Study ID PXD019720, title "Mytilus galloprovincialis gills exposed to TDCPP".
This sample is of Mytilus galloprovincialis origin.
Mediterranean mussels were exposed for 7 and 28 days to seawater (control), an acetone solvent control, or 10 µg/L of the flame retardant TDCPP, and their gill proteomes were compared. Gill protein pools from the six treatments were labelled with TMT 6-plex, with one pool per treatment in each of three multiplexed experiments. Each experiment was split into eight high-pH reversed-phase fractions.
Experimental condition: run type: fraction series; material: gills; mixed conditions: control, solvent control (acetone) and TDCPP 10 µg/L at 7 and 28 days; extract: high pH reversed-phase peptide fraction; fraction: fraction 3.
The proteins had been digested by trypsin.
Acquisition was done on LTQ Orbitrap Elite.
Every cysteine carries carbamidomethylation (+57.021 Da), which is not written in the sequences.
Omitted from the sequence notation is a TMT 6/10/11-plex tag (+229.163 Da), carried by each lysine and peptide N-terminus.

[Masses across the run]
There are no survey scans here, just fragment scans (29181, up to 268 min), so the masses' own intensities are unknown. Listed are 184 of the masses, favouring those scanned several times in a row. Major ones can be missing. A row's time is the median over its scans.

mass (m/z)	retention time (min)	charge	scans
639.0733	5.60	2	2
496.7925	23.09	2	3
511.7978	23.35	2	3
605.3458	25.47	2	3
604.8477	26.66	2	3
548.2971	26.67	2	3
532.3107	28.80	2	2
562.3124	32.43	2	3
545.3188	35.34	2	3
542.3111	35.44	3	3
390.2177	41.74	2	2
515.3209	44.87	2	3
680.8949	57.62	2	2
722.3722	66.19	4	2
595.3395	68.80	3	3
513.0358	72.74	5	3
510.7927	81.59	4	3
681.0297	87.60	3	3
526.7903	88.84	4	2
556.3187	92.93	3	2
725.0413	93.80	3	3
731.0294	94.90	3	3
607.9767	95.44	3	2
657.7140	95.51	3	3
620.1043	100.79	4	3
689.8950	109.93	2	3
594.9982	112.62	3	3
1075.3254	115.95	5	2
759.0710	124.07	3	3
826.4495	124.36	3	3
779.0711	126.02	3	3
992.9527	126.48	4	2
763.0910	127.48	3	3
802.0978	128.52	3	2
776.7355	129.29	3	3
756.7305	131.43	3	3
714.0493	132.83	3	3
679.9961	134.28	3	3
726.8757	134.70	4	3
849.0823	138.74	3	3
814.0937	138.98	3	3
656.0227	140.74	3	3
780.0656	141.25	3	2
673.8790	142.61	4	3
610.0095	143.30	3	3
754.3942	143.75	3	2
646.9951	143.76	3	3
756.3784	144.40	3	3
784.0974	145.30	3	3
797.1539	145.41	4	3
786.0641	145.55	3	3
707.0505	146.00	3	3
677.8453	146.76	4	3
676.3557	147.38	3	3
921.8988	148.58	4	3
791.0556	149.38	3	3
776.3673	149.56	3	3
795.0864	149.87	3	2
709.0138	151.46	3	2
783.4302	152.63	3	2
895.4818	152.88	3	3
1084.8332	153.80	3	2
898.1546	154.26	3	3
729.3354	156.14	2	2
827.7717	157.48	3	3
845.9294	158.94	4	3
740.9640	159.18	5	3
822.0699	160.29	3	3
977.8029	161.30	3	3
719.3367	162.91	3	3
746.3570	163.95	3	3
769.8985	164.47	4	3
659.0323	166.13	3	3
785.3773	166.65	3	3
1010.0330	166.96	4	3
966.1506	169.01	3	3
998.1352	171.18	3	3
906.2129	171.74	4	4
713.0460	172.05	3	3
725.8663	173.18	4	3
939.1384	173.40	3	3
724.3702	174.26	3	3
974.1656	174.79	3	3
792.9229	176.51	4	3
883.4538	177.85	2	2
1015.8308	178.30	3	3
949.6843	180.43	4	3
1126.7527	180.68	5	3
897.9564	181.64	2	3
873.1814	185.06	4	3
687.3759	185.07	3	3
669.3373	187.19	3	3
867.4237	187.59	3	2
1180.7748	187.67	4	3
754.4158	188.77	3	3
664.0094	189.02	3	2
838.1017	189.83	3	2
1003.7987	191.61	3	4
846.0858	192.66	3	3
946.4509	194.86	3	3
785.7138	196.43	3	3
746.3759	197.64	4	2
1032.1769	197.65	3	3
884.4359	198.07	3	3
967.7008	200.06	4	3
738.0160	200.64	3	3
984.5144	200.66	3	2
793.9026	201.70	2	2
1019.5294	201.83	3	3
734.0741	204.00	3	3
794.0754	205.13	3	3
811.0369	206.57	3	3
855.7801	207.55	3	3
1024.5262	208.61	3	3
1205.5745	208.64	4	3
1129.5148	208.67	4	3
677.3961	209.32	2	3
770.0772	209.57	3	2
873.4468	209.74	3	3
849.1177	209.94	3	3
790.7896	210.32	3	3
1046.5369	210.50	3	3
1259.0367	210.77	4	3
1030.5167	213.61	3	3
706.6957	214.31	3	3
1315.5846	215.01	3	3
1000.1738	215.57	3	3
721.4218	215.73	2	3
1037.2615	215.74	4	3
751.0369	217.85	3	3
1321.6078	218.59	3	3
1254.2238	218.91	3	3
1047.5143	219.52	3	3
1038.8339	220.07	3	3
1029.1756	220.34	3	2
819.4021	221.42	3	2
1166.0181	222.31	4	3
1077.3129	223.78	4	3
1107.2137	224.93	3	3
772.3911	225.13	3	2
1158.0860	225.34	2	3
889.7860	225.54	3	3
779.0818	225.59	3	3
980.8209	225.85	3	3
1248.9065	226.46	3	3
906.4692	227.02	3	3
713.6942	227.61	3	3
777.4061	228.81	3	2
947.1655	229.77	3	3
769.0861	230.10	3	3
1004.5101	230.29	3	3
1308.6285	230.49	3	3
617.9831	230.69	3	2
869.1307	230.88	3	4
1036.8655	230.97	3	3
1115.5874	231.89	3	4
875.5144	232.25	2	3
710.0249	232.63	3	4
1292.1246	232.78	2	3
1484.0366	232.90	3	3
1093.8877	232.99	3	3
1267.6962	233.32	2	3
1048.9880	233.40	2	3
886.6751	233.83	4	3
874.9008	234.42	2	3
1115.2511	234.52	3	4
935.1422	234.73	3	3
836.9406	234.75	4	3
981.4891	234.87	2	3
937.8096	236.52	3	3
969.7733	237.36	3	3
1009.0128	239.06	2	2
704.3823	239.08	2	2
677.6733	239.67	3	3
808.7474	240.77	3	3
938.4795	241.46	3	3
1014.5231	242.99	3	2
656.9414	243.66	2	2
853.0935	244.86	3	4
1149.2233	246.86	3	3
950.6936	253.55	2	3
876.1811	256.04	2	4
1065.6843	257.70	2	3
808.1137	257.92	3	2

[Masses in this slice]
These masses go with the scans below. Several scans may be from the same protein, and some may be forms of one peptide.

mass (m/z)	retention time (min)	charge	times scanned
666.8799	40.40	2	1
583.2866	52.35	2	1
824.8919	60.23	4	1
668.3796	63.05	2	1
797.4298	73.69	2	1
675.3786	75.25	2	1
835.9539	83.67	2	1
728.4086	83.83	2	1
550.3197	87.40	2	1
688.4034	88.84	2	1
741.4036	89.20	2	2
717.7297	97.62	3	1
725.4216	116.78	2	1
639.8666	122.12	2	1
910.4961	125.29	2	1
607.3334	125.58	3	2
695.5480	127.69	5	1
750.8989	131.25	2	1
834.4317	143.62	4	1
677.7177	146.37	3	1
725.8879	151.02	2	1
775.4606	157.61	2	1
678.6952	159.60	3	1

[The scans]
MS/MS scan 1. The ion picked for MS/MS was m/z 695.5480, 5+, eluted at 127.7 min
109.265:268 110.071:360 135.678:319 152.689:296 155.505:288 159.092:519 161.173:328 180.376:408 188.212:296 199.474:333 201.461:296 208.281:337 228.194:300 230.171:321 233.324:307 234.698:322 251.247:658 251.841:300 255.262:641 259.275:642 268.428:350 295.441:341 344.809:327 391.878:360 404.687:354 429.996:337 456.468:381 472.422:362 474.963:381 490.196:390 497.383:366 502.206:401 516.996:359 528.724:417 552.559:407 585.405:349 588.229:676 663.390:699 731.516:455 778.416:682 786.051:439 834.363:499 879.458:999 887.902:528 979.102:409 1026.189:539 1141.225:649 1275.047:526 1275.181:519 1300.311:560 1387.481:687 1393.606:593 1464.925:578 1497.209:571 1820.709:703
Ranked matches:
* M[Oxidation]DHEEVKDWIIPPDYDHTDAESK: possible
Protein: Reticulocalbin-3 (MGAL_10B092212B, A0A8B6GTM1), if the peptide is right
Peak assignments: 663.390 is y4, 778.416 is y5, 879.458 is y6, 1497.209 is b21-18^2+, 110.071 is imm H, 159.092 is imm W, 230.171 is cleaved tag

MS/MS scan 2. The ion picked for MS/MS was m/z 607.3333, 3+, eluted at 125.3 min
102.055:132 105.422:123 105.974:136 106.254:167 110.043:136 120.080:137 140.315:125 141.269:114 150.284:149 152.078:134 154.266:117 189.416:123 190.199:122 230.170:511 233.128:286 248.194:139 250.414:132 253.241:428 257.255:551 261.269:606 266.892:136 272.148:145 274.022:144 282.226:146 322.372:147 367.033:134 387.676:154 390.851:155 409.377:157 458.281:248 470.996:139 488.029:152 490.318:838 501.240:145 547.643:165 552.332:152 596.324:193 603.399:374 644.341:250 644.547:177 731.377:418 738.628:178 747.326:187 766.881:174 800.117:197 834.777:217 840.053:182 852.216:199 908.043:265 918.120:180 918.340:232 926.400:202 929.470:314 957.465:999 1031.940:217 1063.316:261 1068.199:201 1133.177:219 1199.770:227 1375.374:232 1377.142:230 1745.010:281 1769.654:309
Ranked matches:
* IDGESPEPYLGGK: confident
Protein: Uncharacterized protein (MGAL_10B029100, A0A8B6DM52)
Peak assignments: 490.318 is y3, 603.399 is y4, 458.281 is b2, 644.341 is b4, 731.377 is b5, 957.465 is b7, 929.470 is a7, 102.055 is imm E, 230.170 is cleaved tag

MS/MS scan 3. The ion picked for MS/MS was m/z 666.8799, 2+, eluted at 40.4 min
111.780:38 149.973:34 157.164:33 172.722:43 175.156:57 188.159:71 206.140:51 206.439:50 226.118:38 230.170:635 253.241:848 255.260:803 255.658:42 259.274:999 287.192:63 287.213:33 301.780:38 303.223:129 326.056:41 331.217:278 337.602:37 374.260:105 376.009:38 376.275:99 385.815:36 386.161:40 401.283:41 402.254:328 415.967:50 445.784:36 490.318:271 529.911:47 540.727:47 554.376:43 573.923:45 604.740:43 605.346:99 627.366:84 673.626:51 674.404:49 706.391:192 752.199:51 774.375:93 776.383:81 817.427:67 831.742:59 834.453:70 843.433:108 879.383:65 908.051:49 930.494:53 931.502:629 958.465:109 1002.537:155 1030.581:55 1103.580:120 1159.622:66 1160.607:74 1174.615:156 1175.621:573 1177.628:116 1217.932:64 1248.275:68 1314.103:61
Ranked matches:
* TAPQTDNK: confident
Protein: Plasminogen activator inhibitor 1 RNA-binding protein (MGAL_10B089879, A0A8B6ER32)
Peak assignments: 376.275 is y1, 490.318 is y2, 605.346 is y3, 706.391 is y4, 834.453 is y5, 931.502 is y6, 1002.537 is y7, 331.217 is b1, 402.254 is b2, 627.366 is b4, 843.433 is b6, 817.427 is y5-17, 303.223 is a1, 374.260 is a2, 230.170 is cleaved tag

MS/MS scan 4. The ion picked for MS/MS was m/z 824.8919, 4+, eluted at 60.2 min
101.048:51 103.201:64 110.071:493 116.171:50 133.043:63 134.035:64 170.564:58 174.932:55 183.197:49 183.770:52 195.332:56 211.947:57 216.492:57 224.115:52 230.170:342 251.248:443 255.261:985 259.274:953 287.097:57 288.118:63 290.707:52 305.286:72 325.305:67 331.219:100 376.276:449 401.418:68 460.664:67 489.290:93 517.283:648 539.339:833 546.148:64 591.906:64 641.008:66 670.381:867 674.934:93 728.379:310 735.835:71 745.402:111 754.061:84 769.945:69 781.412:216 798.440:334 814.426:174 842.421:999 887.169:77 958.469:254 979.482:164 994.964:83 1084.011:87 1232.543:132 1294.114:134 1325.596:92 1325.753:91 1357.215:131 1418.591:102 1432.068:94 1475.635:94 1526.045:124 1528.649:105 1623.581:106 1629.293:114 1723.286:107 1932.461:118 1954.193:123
Ranked matches:
* TGEPNNHQNDKGQGENCCQMYK: confident
Protein: C-type lectin domain-containing protein (MGAL_10B066371, A0A8B6DQ42)
Peak assignments: 376.276 is y1, 539.339 is y2, 670.381 is y3, 798.440 is y4, 958.469 is y5, 1232.543 is y7, 331.219 is b1, 517.283 is b3, 728.379 is b5, 842.421 is b6, 979.482 is b7, 781.412 is y4-17, 1528.649 is y10-18, 489.290 is a3, 814.426 is a6, 110.071 is imm H, 133.043 is imm C(cam), 230.170 is cleaved tag

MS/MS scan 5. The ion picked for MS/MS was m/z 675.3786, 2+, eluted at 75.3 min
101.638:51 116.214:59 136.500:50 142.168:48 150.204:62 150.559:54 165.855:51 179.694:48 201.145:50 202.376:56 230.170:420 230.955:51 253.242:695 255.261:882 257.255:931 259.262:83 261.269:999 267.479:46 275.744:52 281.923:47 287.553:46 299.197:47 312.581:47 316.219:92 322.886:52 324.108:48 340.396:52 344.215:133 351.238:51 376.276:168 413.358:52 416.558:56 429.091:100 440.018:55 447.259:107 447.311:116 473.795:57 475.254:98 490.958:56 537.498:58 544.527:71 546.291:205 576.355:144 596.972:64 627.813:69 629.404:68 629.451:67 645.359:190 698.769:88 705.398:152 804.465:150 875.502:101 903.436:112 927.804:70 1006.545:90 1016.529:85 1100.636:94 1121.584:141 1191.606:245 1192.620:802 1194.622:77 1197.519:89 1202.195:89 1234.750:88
Ranked matches:
* NMAVEEAK: confident
Protein: ADP-ribosylation factor GTPase-activating protein 2/3 (MGAL_10B027354, A0A8B6GV74)
Peak assignments: 376.276 is y1, 447.311 is y2, 576.355 is y3, 705.398 is y4, 804.465 is y5, 875.502 is y6, 1006.545 is y7, 344.215 is b1, 475.254 is b2, 546.291 is b3, 645.359 is b4, 903.436 is b6, 316.219 is a1, 447.259 is a2, 230.170 is cleaved tag

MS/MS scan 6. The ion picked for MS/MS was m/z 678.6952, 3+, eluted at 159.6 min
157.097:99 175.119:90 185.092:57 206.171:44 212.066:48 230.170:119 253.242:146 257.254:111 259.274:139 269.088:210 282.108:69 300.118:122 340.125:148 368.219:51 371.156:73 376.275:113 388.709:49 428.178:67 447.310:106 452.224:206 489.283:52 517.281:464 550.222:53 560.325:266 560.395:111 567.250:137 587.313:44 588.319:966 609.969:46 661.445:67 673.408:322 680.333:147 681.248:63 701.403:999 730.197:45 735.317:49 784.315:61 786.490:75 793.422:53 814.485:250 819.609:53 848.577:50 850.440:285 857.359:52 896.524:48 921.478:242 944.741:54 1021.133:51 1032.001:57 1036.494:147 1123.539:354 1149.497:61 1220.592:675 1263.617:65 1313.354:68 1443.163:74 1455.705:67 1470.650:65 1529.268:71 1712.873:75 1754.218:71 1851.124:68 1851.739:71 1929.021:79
Ranked matches:
* TGEALIPSDAGILDNYR: confident
Protein: T-complex protein 1 subunit zeta (MGAL_10B007667, A0A8B6F9J1)
Peak assignments: 175.119 is y1, 452.224 is y3, 567.250 is y4, 680.333 is y5, 793.422 is y6, 850.440 is y7, 921.478 is y8, 1123.539 is y10, 1220.592 is y11, 517.281 is b3, 588.319 is b4, 701.403 is b5, 814.485 is b6, 550.222 is y4-17, 489.283 is a3, 560.325 is a4, 673.408 is a5, 786.490 is a6, 157.097 is int(PS-28), 185.092 is int(PS), 282.108 is int(PSD-18), 300.118 is int(PSD), 371.156 is int(PSDA), 428.178 is int(PSDAG), 230.170 is cleaved tag

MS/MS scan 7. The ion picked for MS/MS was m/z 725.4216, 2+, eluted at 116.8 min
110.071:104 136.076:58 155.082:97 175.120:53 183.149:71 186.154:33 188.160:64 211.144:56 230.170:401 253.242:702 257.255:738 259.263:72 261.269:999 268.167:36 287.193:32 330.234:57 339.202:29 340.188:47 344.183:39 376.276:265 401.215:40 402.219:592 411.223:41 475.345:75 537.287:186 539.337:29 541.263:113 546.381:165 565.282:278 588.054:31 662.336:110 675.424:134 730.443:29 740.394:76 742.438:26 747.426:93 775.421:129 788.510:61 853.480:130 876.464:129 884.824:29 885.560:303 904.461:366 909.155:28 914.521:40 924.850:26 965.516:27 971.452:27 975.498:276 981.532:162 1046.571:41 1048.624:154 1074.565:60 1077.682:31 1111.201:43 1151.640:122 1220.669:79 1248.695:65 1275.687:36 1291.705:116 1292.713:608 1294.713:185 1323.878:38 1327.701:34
Ranked matches: none found

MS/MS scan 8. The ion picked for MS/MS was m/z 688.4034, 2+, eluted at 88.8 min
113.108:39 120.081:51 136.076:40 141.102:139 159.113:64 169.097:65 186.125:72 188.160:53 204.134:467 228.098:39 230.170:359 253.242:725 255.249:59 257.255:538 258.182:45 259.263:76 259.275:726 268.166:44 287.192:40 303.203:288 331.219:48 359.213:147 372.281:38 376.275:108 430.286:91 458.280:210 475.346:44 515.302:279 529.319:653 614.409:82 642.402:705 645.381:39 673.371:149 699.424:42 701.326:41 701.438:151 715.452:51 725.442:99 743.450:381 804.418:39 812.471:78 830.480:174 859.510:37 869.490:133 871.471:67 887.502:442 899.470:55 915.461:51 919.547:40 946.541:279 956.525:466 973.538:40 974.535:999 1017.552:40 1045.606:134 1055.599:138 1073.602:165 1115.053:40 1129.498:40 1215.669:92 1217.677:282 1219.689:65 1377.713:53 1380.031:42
Ranked matches:
* GLDASPEVK isolated at M+2: probable
Protein: Ubiquitin fusion degradation protein 1 (MGAL_10B074245, A0A8B6GXN4)
Peak assignments: 376.275 is y1, 475.346 is y2, 701.438 is y4, 859.510 is y6, 974.535 is y7, 287.192 is b1, 515.302 is b3, 673.371 is b5, 899.470 is b7, 956.525 is y7-18, 372.281 is a2, 645.381 is a5, 871.471 is a7, 230.170 is cleaved tag

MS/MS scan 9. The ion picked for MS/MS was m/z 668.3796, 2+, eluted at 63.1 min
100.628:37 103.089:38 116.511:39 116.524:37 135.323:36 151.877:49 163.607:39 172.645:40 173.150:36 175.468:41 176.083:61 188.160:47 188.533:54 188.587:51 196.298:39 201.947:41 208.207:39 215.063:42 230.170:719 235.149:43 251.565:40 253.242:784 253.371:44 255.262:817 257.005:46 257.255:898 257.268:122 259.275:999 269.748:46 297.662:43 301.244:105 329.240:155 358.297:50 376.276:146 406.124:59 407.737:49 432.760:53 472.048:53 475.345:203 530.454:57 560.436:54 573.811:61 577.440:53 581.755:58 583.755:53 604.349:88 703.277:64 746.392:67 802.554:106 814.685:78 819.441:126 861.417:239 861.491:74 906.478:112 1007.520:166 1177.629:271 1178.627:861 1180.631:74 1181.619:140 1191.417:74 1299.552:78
Ranked matches:
* VTSGGDDVK: probable
Protein: Carboxypeptidase E (MGAL_10B082010, A0A8B6EQP5)
Peak assignments: 376.276 is y1, 475.345 is y2, 819.441 is y6, 906.478 is y7, 1007.520 is y8, 329.240 is b1, 746.392 is b6, 861.417 is b7, 301.244 is a1, 230.170 is cleaved tag

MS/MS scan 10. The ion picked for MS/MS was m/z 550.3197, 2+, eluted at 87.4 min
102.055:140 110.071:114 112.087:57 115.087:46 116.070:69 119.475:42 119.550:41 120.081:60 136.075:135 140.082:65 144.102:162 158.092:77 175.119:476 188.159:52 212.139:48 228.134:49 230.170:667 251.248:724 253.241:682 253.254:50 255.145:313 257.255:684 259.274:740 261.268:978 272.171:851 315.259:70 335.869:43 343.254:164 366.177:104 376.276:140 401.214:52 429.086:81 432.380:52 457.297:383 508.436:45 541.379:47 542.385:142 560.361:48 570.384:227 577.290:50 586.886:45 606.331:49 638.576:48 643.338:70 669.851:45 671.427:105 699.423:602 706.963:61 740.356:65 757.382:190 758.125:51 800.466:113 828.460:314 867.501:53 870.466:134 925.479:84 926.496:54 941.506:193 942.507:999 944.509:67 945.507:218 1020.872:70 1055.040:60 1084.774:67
Ranked matches:
* INLEEPR: confident
Protein: Uncharacterized protein (MGAL_10B058650, A0A8B6FVL8)
Peak assignments: 175.119 is y1, 272.171 is y2, 401.214 is y3, 643.338 is y5, 757.382 is y6, 343.254 is b1, 457.297 is b2, 570.384 is b3, 699.423 is b4, 828.460 is b5, 158.092 is y1-17, 255.145 is y2-17, 740.356 is y6-17, 315.259 is a1, 542.385 is a3, 671.427 is a4, 800.466 is a5, 102.055 is imm E, 112.087 is imm R-17, 230.170 is cleaved tag

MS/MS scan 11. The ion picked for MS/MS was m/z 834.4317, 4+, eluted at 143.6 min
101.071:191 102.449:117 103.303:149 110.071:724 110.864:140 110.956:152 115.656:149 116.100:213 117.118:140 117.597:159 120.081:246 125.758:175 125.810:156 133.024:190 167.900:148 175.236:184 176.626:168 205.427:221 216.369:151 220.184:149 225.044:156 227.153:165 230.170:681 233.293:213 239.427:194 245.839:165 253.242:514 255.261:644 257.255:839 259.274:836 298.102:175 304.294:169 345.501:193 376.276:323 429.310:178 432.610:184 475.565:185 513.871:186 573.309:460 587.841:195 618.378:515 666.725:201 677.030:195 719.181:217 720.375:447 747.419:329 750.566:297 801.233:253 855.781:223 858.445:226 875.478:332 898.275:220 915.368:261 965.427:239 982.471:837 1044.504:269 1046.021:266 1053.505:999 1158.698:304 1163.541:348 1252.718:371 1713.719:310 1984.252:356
Ranked matches:
* EVDFFDAHTEDKEPDLIQENQK: probable
Protein: ADP-ribosylation factor GTPase-activating protein 2/3 (MGAL_10B027354, A0A8B6GV74)
Peak assignments: 376.276 is y1, 618.378 is y3, 747.419 is y4, 875.478 is y5, 573.309 is b3, 720.375 is b4, 982.471 is b6, 1053.505 is b7, 858.445 is y5-17, 101.071 is imm Q, 110.071 is imm H, 120.081 is imm F, 230.170 is cleaved tag

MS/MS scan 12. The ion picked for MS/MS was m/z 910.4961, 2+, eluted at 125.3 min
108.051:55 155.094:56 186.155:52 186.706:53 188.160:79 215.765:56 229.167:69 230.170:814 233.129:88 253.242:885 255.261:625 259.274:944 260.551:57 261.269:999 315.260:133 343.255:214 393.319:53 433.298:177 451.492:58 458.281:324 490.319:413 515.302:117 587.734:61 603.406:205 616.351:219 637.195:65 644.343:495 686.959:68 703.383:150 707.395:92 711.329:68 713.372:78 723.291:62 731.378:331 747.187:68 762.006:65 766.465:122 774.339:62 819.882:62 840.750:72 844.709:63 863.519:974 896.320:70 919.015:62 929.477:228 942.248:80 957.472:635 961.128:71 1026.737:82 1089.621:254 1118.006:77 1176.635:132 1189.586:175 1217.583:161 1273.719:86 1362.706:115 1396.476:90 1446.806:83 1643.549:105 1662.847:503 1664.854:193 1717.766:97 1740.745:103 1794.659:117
The same neutral mass as scan 2, in a different charge state and at about the same time. The peaks in common include scan 2's b2, b4, b5, b7, y3 and y4.
Ranked matches:
* IDGESPEPYLGGK: confident
Protein: Uncharacterized protein (MGAL_10B029100, A0A8B6DM52)
Peak assignments: 433.298 is y2, 490.319 is y3, 603.406 is y4, 766.465 is y5, 863.519 is y6, 1089.621 is y8, 1176.635 is y9, 1362.706 is y11, 343.255 is b1, 458.281 is b2, 515.302 is b3, 644.343 is b4, 731.378 is b5, 957.472 is b7, 1217.583 is b9, 713.372 is b5-18, 315.260 is a1, 616.351 is a4, 703.383 is a5, 929.477 is a7, 1189.586 is a9, 230.170 is cleaved tag

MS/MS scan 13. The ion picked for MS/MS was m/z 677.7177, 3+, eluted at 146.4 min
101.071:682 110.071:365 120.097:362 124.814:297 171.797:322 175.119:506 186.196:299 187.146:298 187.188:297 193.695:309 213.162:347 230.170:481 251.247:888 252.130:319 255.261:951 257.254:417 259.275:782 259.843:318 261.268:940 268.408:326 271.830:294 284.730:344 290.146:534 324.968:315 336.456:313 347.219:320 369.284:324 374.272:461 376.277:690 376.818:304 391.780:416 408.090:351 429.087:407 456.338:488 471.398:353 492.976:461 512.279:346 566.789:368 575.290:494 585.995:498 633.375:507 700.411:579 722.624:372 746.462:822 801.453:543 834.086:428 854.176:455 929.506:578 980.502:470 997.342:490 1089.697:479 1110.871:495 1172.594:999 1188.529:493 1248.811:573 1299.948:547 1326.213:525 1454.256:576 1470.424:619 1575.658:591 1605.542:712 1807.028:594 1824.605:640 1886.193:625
Ranked matches:
* LIEDTQQDLIEQK: confident
Protein: Protein bicaudal D (MGAL_10B002600, A0A8B6CXG8)
Peak assignments: 376.277 is y1, 633.375 is y3, 746.462 is y4, 456.338 is b2, 700.411 is b4, 801.453 is b5, 929.506 is b6, 1172.594 is b8, 101.071 is imm Q, 230.170 is cleaved tag

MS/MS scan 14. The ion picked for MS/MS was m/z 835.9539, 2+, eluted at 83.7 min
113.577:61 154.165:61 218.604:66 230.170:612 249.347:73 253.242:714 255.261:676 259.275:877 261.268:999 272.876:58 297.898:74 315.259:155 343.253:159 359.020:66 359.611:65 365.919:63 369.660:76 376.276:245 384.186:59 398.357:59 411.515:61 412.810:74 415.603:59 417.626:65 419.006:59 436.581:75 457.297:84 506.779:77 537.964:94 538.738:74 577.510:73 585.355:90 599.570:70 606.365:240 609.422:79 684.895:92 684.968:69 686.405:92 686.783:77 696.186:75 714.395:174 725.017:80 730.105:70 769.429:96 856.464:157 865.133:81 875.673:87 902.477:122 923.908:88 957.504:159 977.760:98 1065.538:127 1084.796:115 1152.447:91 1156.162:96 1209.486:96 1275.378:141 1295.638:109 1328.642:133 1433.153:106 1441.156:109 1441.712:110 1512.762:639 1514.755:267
Ranked matches:
* INQQ[Deamidated]TSYTEK: probable
Protein: DUF4476 domain-containing protein (MGAL_10B066560, A0A8B6H7A5)
Peak assignments: 376.276 is y1, 606.365 is y3, 769.429 is y4, 856.464 is y5, 957.504 is y6, 1328.642 is y9, 343.253 is b1, 457.297 is b2, 585.355 is b3, 714.395 is b4, 902.477 is b6, 1065.538 is b7, 1295.638 is b9, 315.259 is a1, 686.405 is a4, 230.170 is cleaved tag

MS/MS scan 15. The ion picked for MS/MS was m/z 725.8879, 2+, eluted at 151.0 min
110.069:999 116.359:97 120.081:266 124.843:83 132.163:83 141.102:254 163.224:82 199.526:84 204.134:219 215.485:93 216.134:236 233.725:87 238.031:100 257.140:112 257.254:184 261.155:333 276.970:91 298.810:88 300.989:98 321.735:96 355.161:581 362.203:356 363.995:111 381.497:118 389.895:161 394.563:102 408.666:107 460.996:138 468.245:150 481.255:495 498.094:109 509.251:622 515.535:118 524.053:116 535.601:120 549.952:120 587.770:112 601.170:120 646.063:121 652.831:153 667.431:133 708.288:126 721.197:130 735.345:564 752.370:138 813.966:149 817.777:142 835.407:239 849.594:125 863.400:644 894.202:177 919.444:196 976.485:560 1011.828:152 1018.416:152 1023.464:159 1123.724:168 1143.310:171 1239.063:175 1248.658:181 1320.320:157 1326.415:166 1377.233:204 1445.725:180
Ranked matches: unassigned

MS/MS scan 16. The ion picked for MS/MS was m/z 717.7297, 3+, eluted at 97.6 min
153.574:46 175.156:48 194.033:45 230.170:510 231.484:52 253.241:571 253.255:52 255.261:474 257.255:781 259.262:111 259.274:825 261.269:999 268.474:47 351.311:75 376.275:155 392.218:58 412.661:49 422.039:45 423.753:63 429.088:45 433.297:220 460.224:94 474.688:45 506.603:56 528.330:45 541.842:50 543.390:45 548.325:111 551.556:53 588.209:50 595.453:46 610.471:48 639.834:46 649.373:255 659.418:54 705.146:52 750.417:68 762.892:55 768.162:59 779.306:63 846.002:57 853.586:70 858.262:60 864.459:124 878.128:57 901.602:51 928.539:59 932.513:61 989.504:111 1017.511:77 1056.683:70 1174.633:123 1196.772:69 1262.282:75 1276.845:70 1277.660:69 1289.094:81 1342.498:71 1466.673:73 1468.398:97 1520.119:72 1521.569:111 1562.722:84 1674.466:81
Ranked matches:
* DDKDLEINTTN[Deamidated]GK: probable
Protein: Uncharacterized protein (MGAL_10B029100, A0A8B6DM52)
Peak assignments: 376.275 is y1, 433.297 is y2, 548.325 is y3, 649.373 is y4, 750.417 is y5, 864.459 is y6, 460.224 is b2, 932.513 is b4, 1174.633 is b6, 230.170 is cleaved tag

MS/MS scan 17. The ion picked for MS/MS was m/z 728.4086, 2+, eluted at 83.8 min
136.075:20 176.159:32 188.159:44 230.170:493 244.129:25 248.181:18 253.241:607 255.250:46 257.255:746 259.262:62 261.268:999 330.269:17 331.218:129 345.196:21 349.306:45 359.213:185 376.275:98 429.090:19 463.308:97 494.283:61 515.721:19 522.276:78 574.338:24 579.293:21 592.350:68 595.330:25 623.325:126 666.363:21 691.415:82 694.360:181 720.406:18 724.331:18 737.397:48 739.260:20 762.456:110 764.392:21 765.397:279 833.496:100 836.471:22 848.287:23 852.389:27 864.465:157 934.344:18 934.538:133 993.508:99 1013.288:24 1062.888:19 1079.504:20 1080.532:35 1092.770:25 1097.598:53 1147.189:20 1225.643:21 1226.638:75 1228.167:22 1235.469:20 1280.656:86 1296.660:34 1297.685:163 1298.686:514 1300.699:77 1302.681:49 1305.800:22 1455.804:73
Ranked matches:
* EYTAAVESK: confident
Protein: Prohibitin (MGAL_10B003470, A0A8B6BJW5)
Peak assignments: 376.275 is y1, 463.308 is y2, 592.350 is y3, 691.415 is y4, 762.456 is y5, 833.496 is y6, 934.538 is y7, 1097.598 is y8, 359.213 is b1, 522.276 is b2, 623.325 is b3, 694.360 is b4, 765.397 is b5, 864.465 is b6, 993.508 is b7, 1080.532 is b8, 574.338 is y3-18, 331.218 is a1, 494.283 is a2, 595.330 is a3, 666.363 is a4, 836.471 is a6, 1455.804 is p, 244.129 is int(TAA), 136.075 is imm Y, 230.170 is cleaved tag

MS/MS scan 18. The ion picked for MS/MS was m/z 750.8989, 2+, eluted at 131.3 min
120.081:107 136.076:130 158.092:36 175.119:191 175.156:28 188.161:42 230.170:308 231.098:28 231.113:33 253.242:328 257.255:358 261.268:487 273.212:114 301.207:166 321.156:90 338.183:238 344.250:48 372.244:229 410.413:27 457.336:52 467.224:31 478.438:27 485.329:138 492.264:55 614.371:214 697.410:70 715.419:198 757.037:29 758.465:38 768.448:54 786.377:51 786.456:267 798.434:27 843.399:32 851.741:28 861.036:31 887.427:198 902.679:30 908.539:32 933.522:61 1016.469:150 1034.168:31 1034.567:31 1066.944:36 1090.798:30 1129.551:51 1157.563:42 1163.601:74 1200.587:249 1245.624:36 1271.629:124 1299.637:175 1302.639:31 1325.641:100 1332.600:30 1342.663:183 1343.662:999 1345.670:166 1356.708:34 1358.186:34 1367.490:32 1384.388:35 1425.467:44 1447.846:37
Ranked matches:
* AAIETAFTEYR: confident
Protein: F-actin-capping protein subunit alpha (MGAL_10B035843, A0A8B6DYJ0)
Peak assignments: 175.119 is y1, 338.183 is y2, 467.224 is y3, 786.377 is y6, 887.427 is y7, 1016.469 is y8, 1129.551 is y9, 1200.587 is y10, 301.207 is b1, 372.244 is b2, 485.329 is b3, 614.371 is b4, 715.419 is b5, 786.456 is b6, 933.522 is b7, 1034.567 is b8, 158.092 is y1-17, 321.156 is y2-17, 697.410 is b5-18, 768.448 is b6-18, 273.212 is a1, 344.250 is a2, 457.336 is a3, 758.465 is a6, 231.098 is int(ET), 120.081 is imm F, 136.076 is imm Y, 230.170 is cleaved tag

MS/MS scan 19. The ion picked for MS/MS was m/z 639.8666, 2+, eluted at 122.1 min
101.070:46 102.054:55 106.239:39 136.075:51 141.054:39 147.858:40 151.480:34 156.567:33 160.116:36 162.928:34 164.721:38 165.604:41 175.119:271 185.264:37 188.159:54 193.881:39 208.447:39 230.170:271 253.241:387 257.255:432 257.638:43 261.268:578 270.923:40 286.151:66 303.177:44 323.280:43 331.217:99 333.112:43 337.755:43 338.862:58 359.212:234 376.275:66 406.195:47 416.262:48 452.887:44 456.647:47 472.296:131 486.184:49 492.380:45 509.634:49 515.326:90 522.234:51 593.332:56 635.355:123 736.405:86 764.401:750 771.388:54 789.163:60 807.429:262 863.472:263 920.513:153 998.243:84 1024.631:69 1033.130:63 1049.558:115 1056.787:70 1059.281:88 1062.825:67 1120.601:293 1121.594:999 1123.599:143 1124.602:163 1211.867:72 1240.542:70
Ranked matches:
* EIYEVLQR: confident
Protein: EH domain-containing protein 1 (MGAL_10B084534, A0A8B6D865)
Peak assignments: 175.119 is y1, 303.177 is y2, 416.262 is y3, 515.326 is y4, 807.429 is y6, 920.513 is y7, 359.212 is b1, 472.296 is b2, 635.355 is b3, 764.401 is b4, 863.472 is b5, 286.151 is y2-17, 331.217 is a1, 736.405 is a4, 406.195 is int(IYE), 101.070 is imm Q, 102.054 is imm E, 136.075 is imm Y, 230.170 is cleaved tag

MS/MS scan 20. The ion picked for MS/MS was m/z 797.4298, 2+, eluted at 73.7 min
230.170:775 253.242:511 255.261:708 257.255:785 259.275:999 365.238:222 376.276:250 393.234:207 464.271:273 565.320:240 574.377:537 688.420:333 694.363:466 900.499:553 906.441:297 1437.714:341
Ranked matches:
* YATEPDNPTK: confident
Protein: Large ribosomal subunit protein uL22 (MGAL_10B051120, A0A8B6EA63)
Peak assignments: 376.276 is y1, 574.377 is y3, 688.420 is y4, 900.499 is y6, 393.234 is b1, 464.271 is b2, 565.320 is b3, 694.363 is b4, 906.441 is b6, 365.238 is a1, 230.170 is cleaved tag

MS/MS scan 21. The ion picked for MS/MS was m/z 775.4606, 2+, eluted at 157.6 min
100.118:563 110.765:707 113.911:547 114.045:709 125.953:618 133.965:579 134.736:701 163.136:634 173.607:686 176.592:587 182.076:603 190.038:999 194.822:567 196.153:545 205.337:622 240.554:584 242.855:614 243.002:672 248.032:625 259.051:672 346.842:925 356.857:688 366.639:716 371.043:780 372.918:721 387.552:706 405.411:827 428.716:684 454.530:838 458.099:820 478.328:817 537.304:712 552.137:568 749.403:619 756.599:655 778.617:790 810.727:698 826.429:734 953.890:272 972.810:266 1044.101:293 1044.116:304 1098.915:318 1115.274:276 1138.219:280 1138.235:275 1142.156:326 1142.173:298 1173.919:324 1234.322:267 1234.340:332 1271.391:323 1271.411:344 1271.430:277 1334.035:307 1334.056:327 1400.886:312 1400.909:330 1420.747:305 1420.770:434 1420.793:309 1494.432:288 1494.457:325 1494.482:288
Ranked matches: unassigned

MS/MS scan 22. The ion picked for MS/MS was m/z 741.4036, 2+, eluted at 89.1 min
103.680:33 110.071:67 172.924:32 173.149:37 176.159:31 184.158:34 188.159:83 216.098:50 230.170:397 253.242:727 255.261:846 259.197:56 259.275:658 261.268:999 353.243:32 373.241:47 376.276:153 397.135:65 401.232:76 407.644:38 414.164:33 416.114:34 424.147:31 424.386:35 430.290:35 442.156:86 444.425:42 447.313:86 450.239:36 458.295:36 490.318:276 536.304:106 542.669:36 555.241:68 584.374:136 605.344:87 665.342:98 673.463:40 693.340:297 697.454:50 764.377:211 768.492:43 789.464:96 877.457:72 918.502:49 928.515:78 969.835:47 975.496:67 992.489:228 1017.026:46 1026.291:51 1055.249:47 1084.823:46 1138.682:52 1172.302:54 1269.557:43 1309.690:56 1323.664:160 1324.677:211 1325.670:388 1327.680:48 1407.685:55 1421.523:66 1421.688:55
Ranked matches:
* GNYEALDGGK: confident
Protein: Uncharacterized protein (MGAL_10B042154, A0A8B6FP06)
Peak assignments: 376.276 is y1, 490.318 is y3, 605.344 is y4, 789.464 is y6, 918.502 is y7, 401.232 is b2, 693.340 is b4, 764.377 is b5, 877.457 is b6, 992.489 is b7, 259.197 is a1, 373.241 is a2, 536.304 is a3, 665.342 is a4, 230.170 is cleaved tag

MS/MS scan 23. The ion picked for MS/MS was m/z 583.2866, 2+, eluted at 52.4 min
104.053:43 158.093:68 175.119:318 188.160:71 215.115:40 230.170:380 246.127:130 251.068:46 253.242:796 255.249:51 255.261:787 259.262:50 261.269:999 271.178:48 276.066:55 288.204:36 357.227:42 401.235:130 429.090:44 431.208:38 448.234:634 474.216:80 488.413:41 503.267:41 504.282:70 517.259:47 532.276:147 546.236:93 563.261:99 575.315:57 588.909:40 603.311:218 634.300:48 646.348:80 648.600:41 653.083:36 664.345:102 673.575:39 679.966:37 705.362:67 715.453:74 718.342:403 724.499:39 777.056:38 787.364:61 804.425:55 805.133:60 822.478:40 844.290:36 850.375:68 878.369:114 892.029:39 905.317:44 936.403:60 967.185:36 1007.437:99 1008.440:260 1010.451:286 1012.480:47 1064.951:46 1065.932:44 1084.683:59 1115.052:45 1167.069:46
Ranked matches:
* GNMAN[Deamidated]CIR: confident
Protein: ADP/ATP translocase (MGAL_10B012675, A0A8B6GV47)
Peak assignments: 175.119 is y1, 288.204 is y2, 448.234 is y3, 563.261 is y4, 634.300 is y5, 401.235 is b2, 532.276 is b3, 603.311 is b4, 718.342 is b5, 878.369 is b6, 158.093 is y1-17, 271.178 is y2-17, 431.208 is y3-17, 546.236 is y4-17, 504.282 is a3, 575.315 is a4, 850.375 is a6, 104.053 is imm M, 230.170 is cleaved tag

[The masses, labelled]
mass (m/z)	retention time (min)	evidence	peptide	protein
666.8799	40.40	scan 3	TAPQTDNK	Plasminogen activator inhibitor 1 RNA-binding protein (A0A8B6ER32)
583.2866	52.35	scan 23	GNMAN[Deamidated]CIR	ADP/ATP translocase (A0A8B6GV47)
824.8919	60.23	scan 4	TGEPNNHQNDKGQGENCCQMYK	C-type lectin domain-containing protein (A0A8B6DQ42)
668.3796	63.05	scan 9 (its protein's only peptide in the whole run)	VTSGGDDVK	Carboxypeptidase E (A0A8B6EQP5) (rests on one peptide)
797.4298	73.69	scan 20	YATEPDNPTK	Large ribosomal subunit protein uL22 (A0A8B6EA63)
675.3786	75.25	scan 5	NMAVEEAK	ADP-ribosylation factor GTPase-activating protein 2/3 (A0A8B6GV74)
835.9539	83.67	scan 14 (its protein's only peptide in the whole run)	INQQ[Deamidated]TSYTEK	DUF4476 domain-containing protein (A0A8B6H7A5) (rests on one peptide)
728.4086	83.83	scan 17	EYTAAVESK	Prohibitin (A0A8B6BJW5)
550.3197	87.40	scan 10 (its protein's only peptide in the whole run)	INLEEPR	Uncharacterized protein (A0A8B6FVL8) (rests on one peptide)
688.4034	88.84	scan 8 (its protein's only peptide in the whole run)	GLDASPEVK isolated at M+2	Ubiquitin fusion degradation protein 1 (A0A8B6GXN4) (rests on one peptide)
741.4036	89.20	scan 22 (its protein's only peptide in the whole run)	GNYEALDGGK	Uncharacterized protein (A0A8B6FP06) (rests on one peptide)
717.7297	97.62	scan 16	DDKDLEINTTN[Deamidated]GK	Uncharacterized protein (A0A8B6DM52)
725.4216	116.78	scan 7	no label	-
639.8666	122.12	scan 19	EIYEVLQR	EH domain-containing protein 1 (A0A8B6D865)
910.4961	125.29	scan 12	IDGESPEPYLGGK	Uncharacterized protein (A0A8B6DM52)
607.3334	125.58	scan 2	IDGESPEPYLGGK	Uncharacterized protein (A0A8B6DM52)
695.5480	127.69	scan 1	M[Oxidation]DHEEVKDWIIPPDYDHTDAESK (uncertain)	Reticulocalbin-3 (A0A8B6GTM1), if the peptide is right
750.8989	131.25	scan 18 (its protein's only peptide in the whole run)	AAIETAFTEYR	F-actin-capping protein subunit alpha (A0A8B6DYJ0) (rests on one peptide)
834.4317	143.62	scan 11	EVDFFDAHTEDKEPDLIQENQK	ADP-ribosylation factor GTPase-activating protein 2/3 (A0A8B6GV74)
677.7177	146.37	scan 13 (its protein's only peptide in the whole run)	LIEDTQQDLIEQK	Protein bicaudal D (A0A8B6CXG8) (rests on one peptide)
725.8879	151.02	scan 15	no label	-
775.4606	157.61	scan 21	no label	-
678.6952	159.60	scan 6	TGEALIPSDAGILDNYR	T-complex protein 1 subunit zeta (A0A8B6F9J1)

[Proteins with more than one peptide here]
- Scans 2, 12 and 16: 2 peptides of Uncharacterized protein (MGAL_10B029100, A0A8B6DM52). These scans cover residues 270-282 and 393-405 of its 1165 residues.
- Scans 5 and 11: 2 peptides of ADP-ribosylation factor GTPase-activating protein 2/3 (MGAL_10B027354, A0A8B6GV74). These scans cover residues 148-169 and 263-270 of its 541 residues.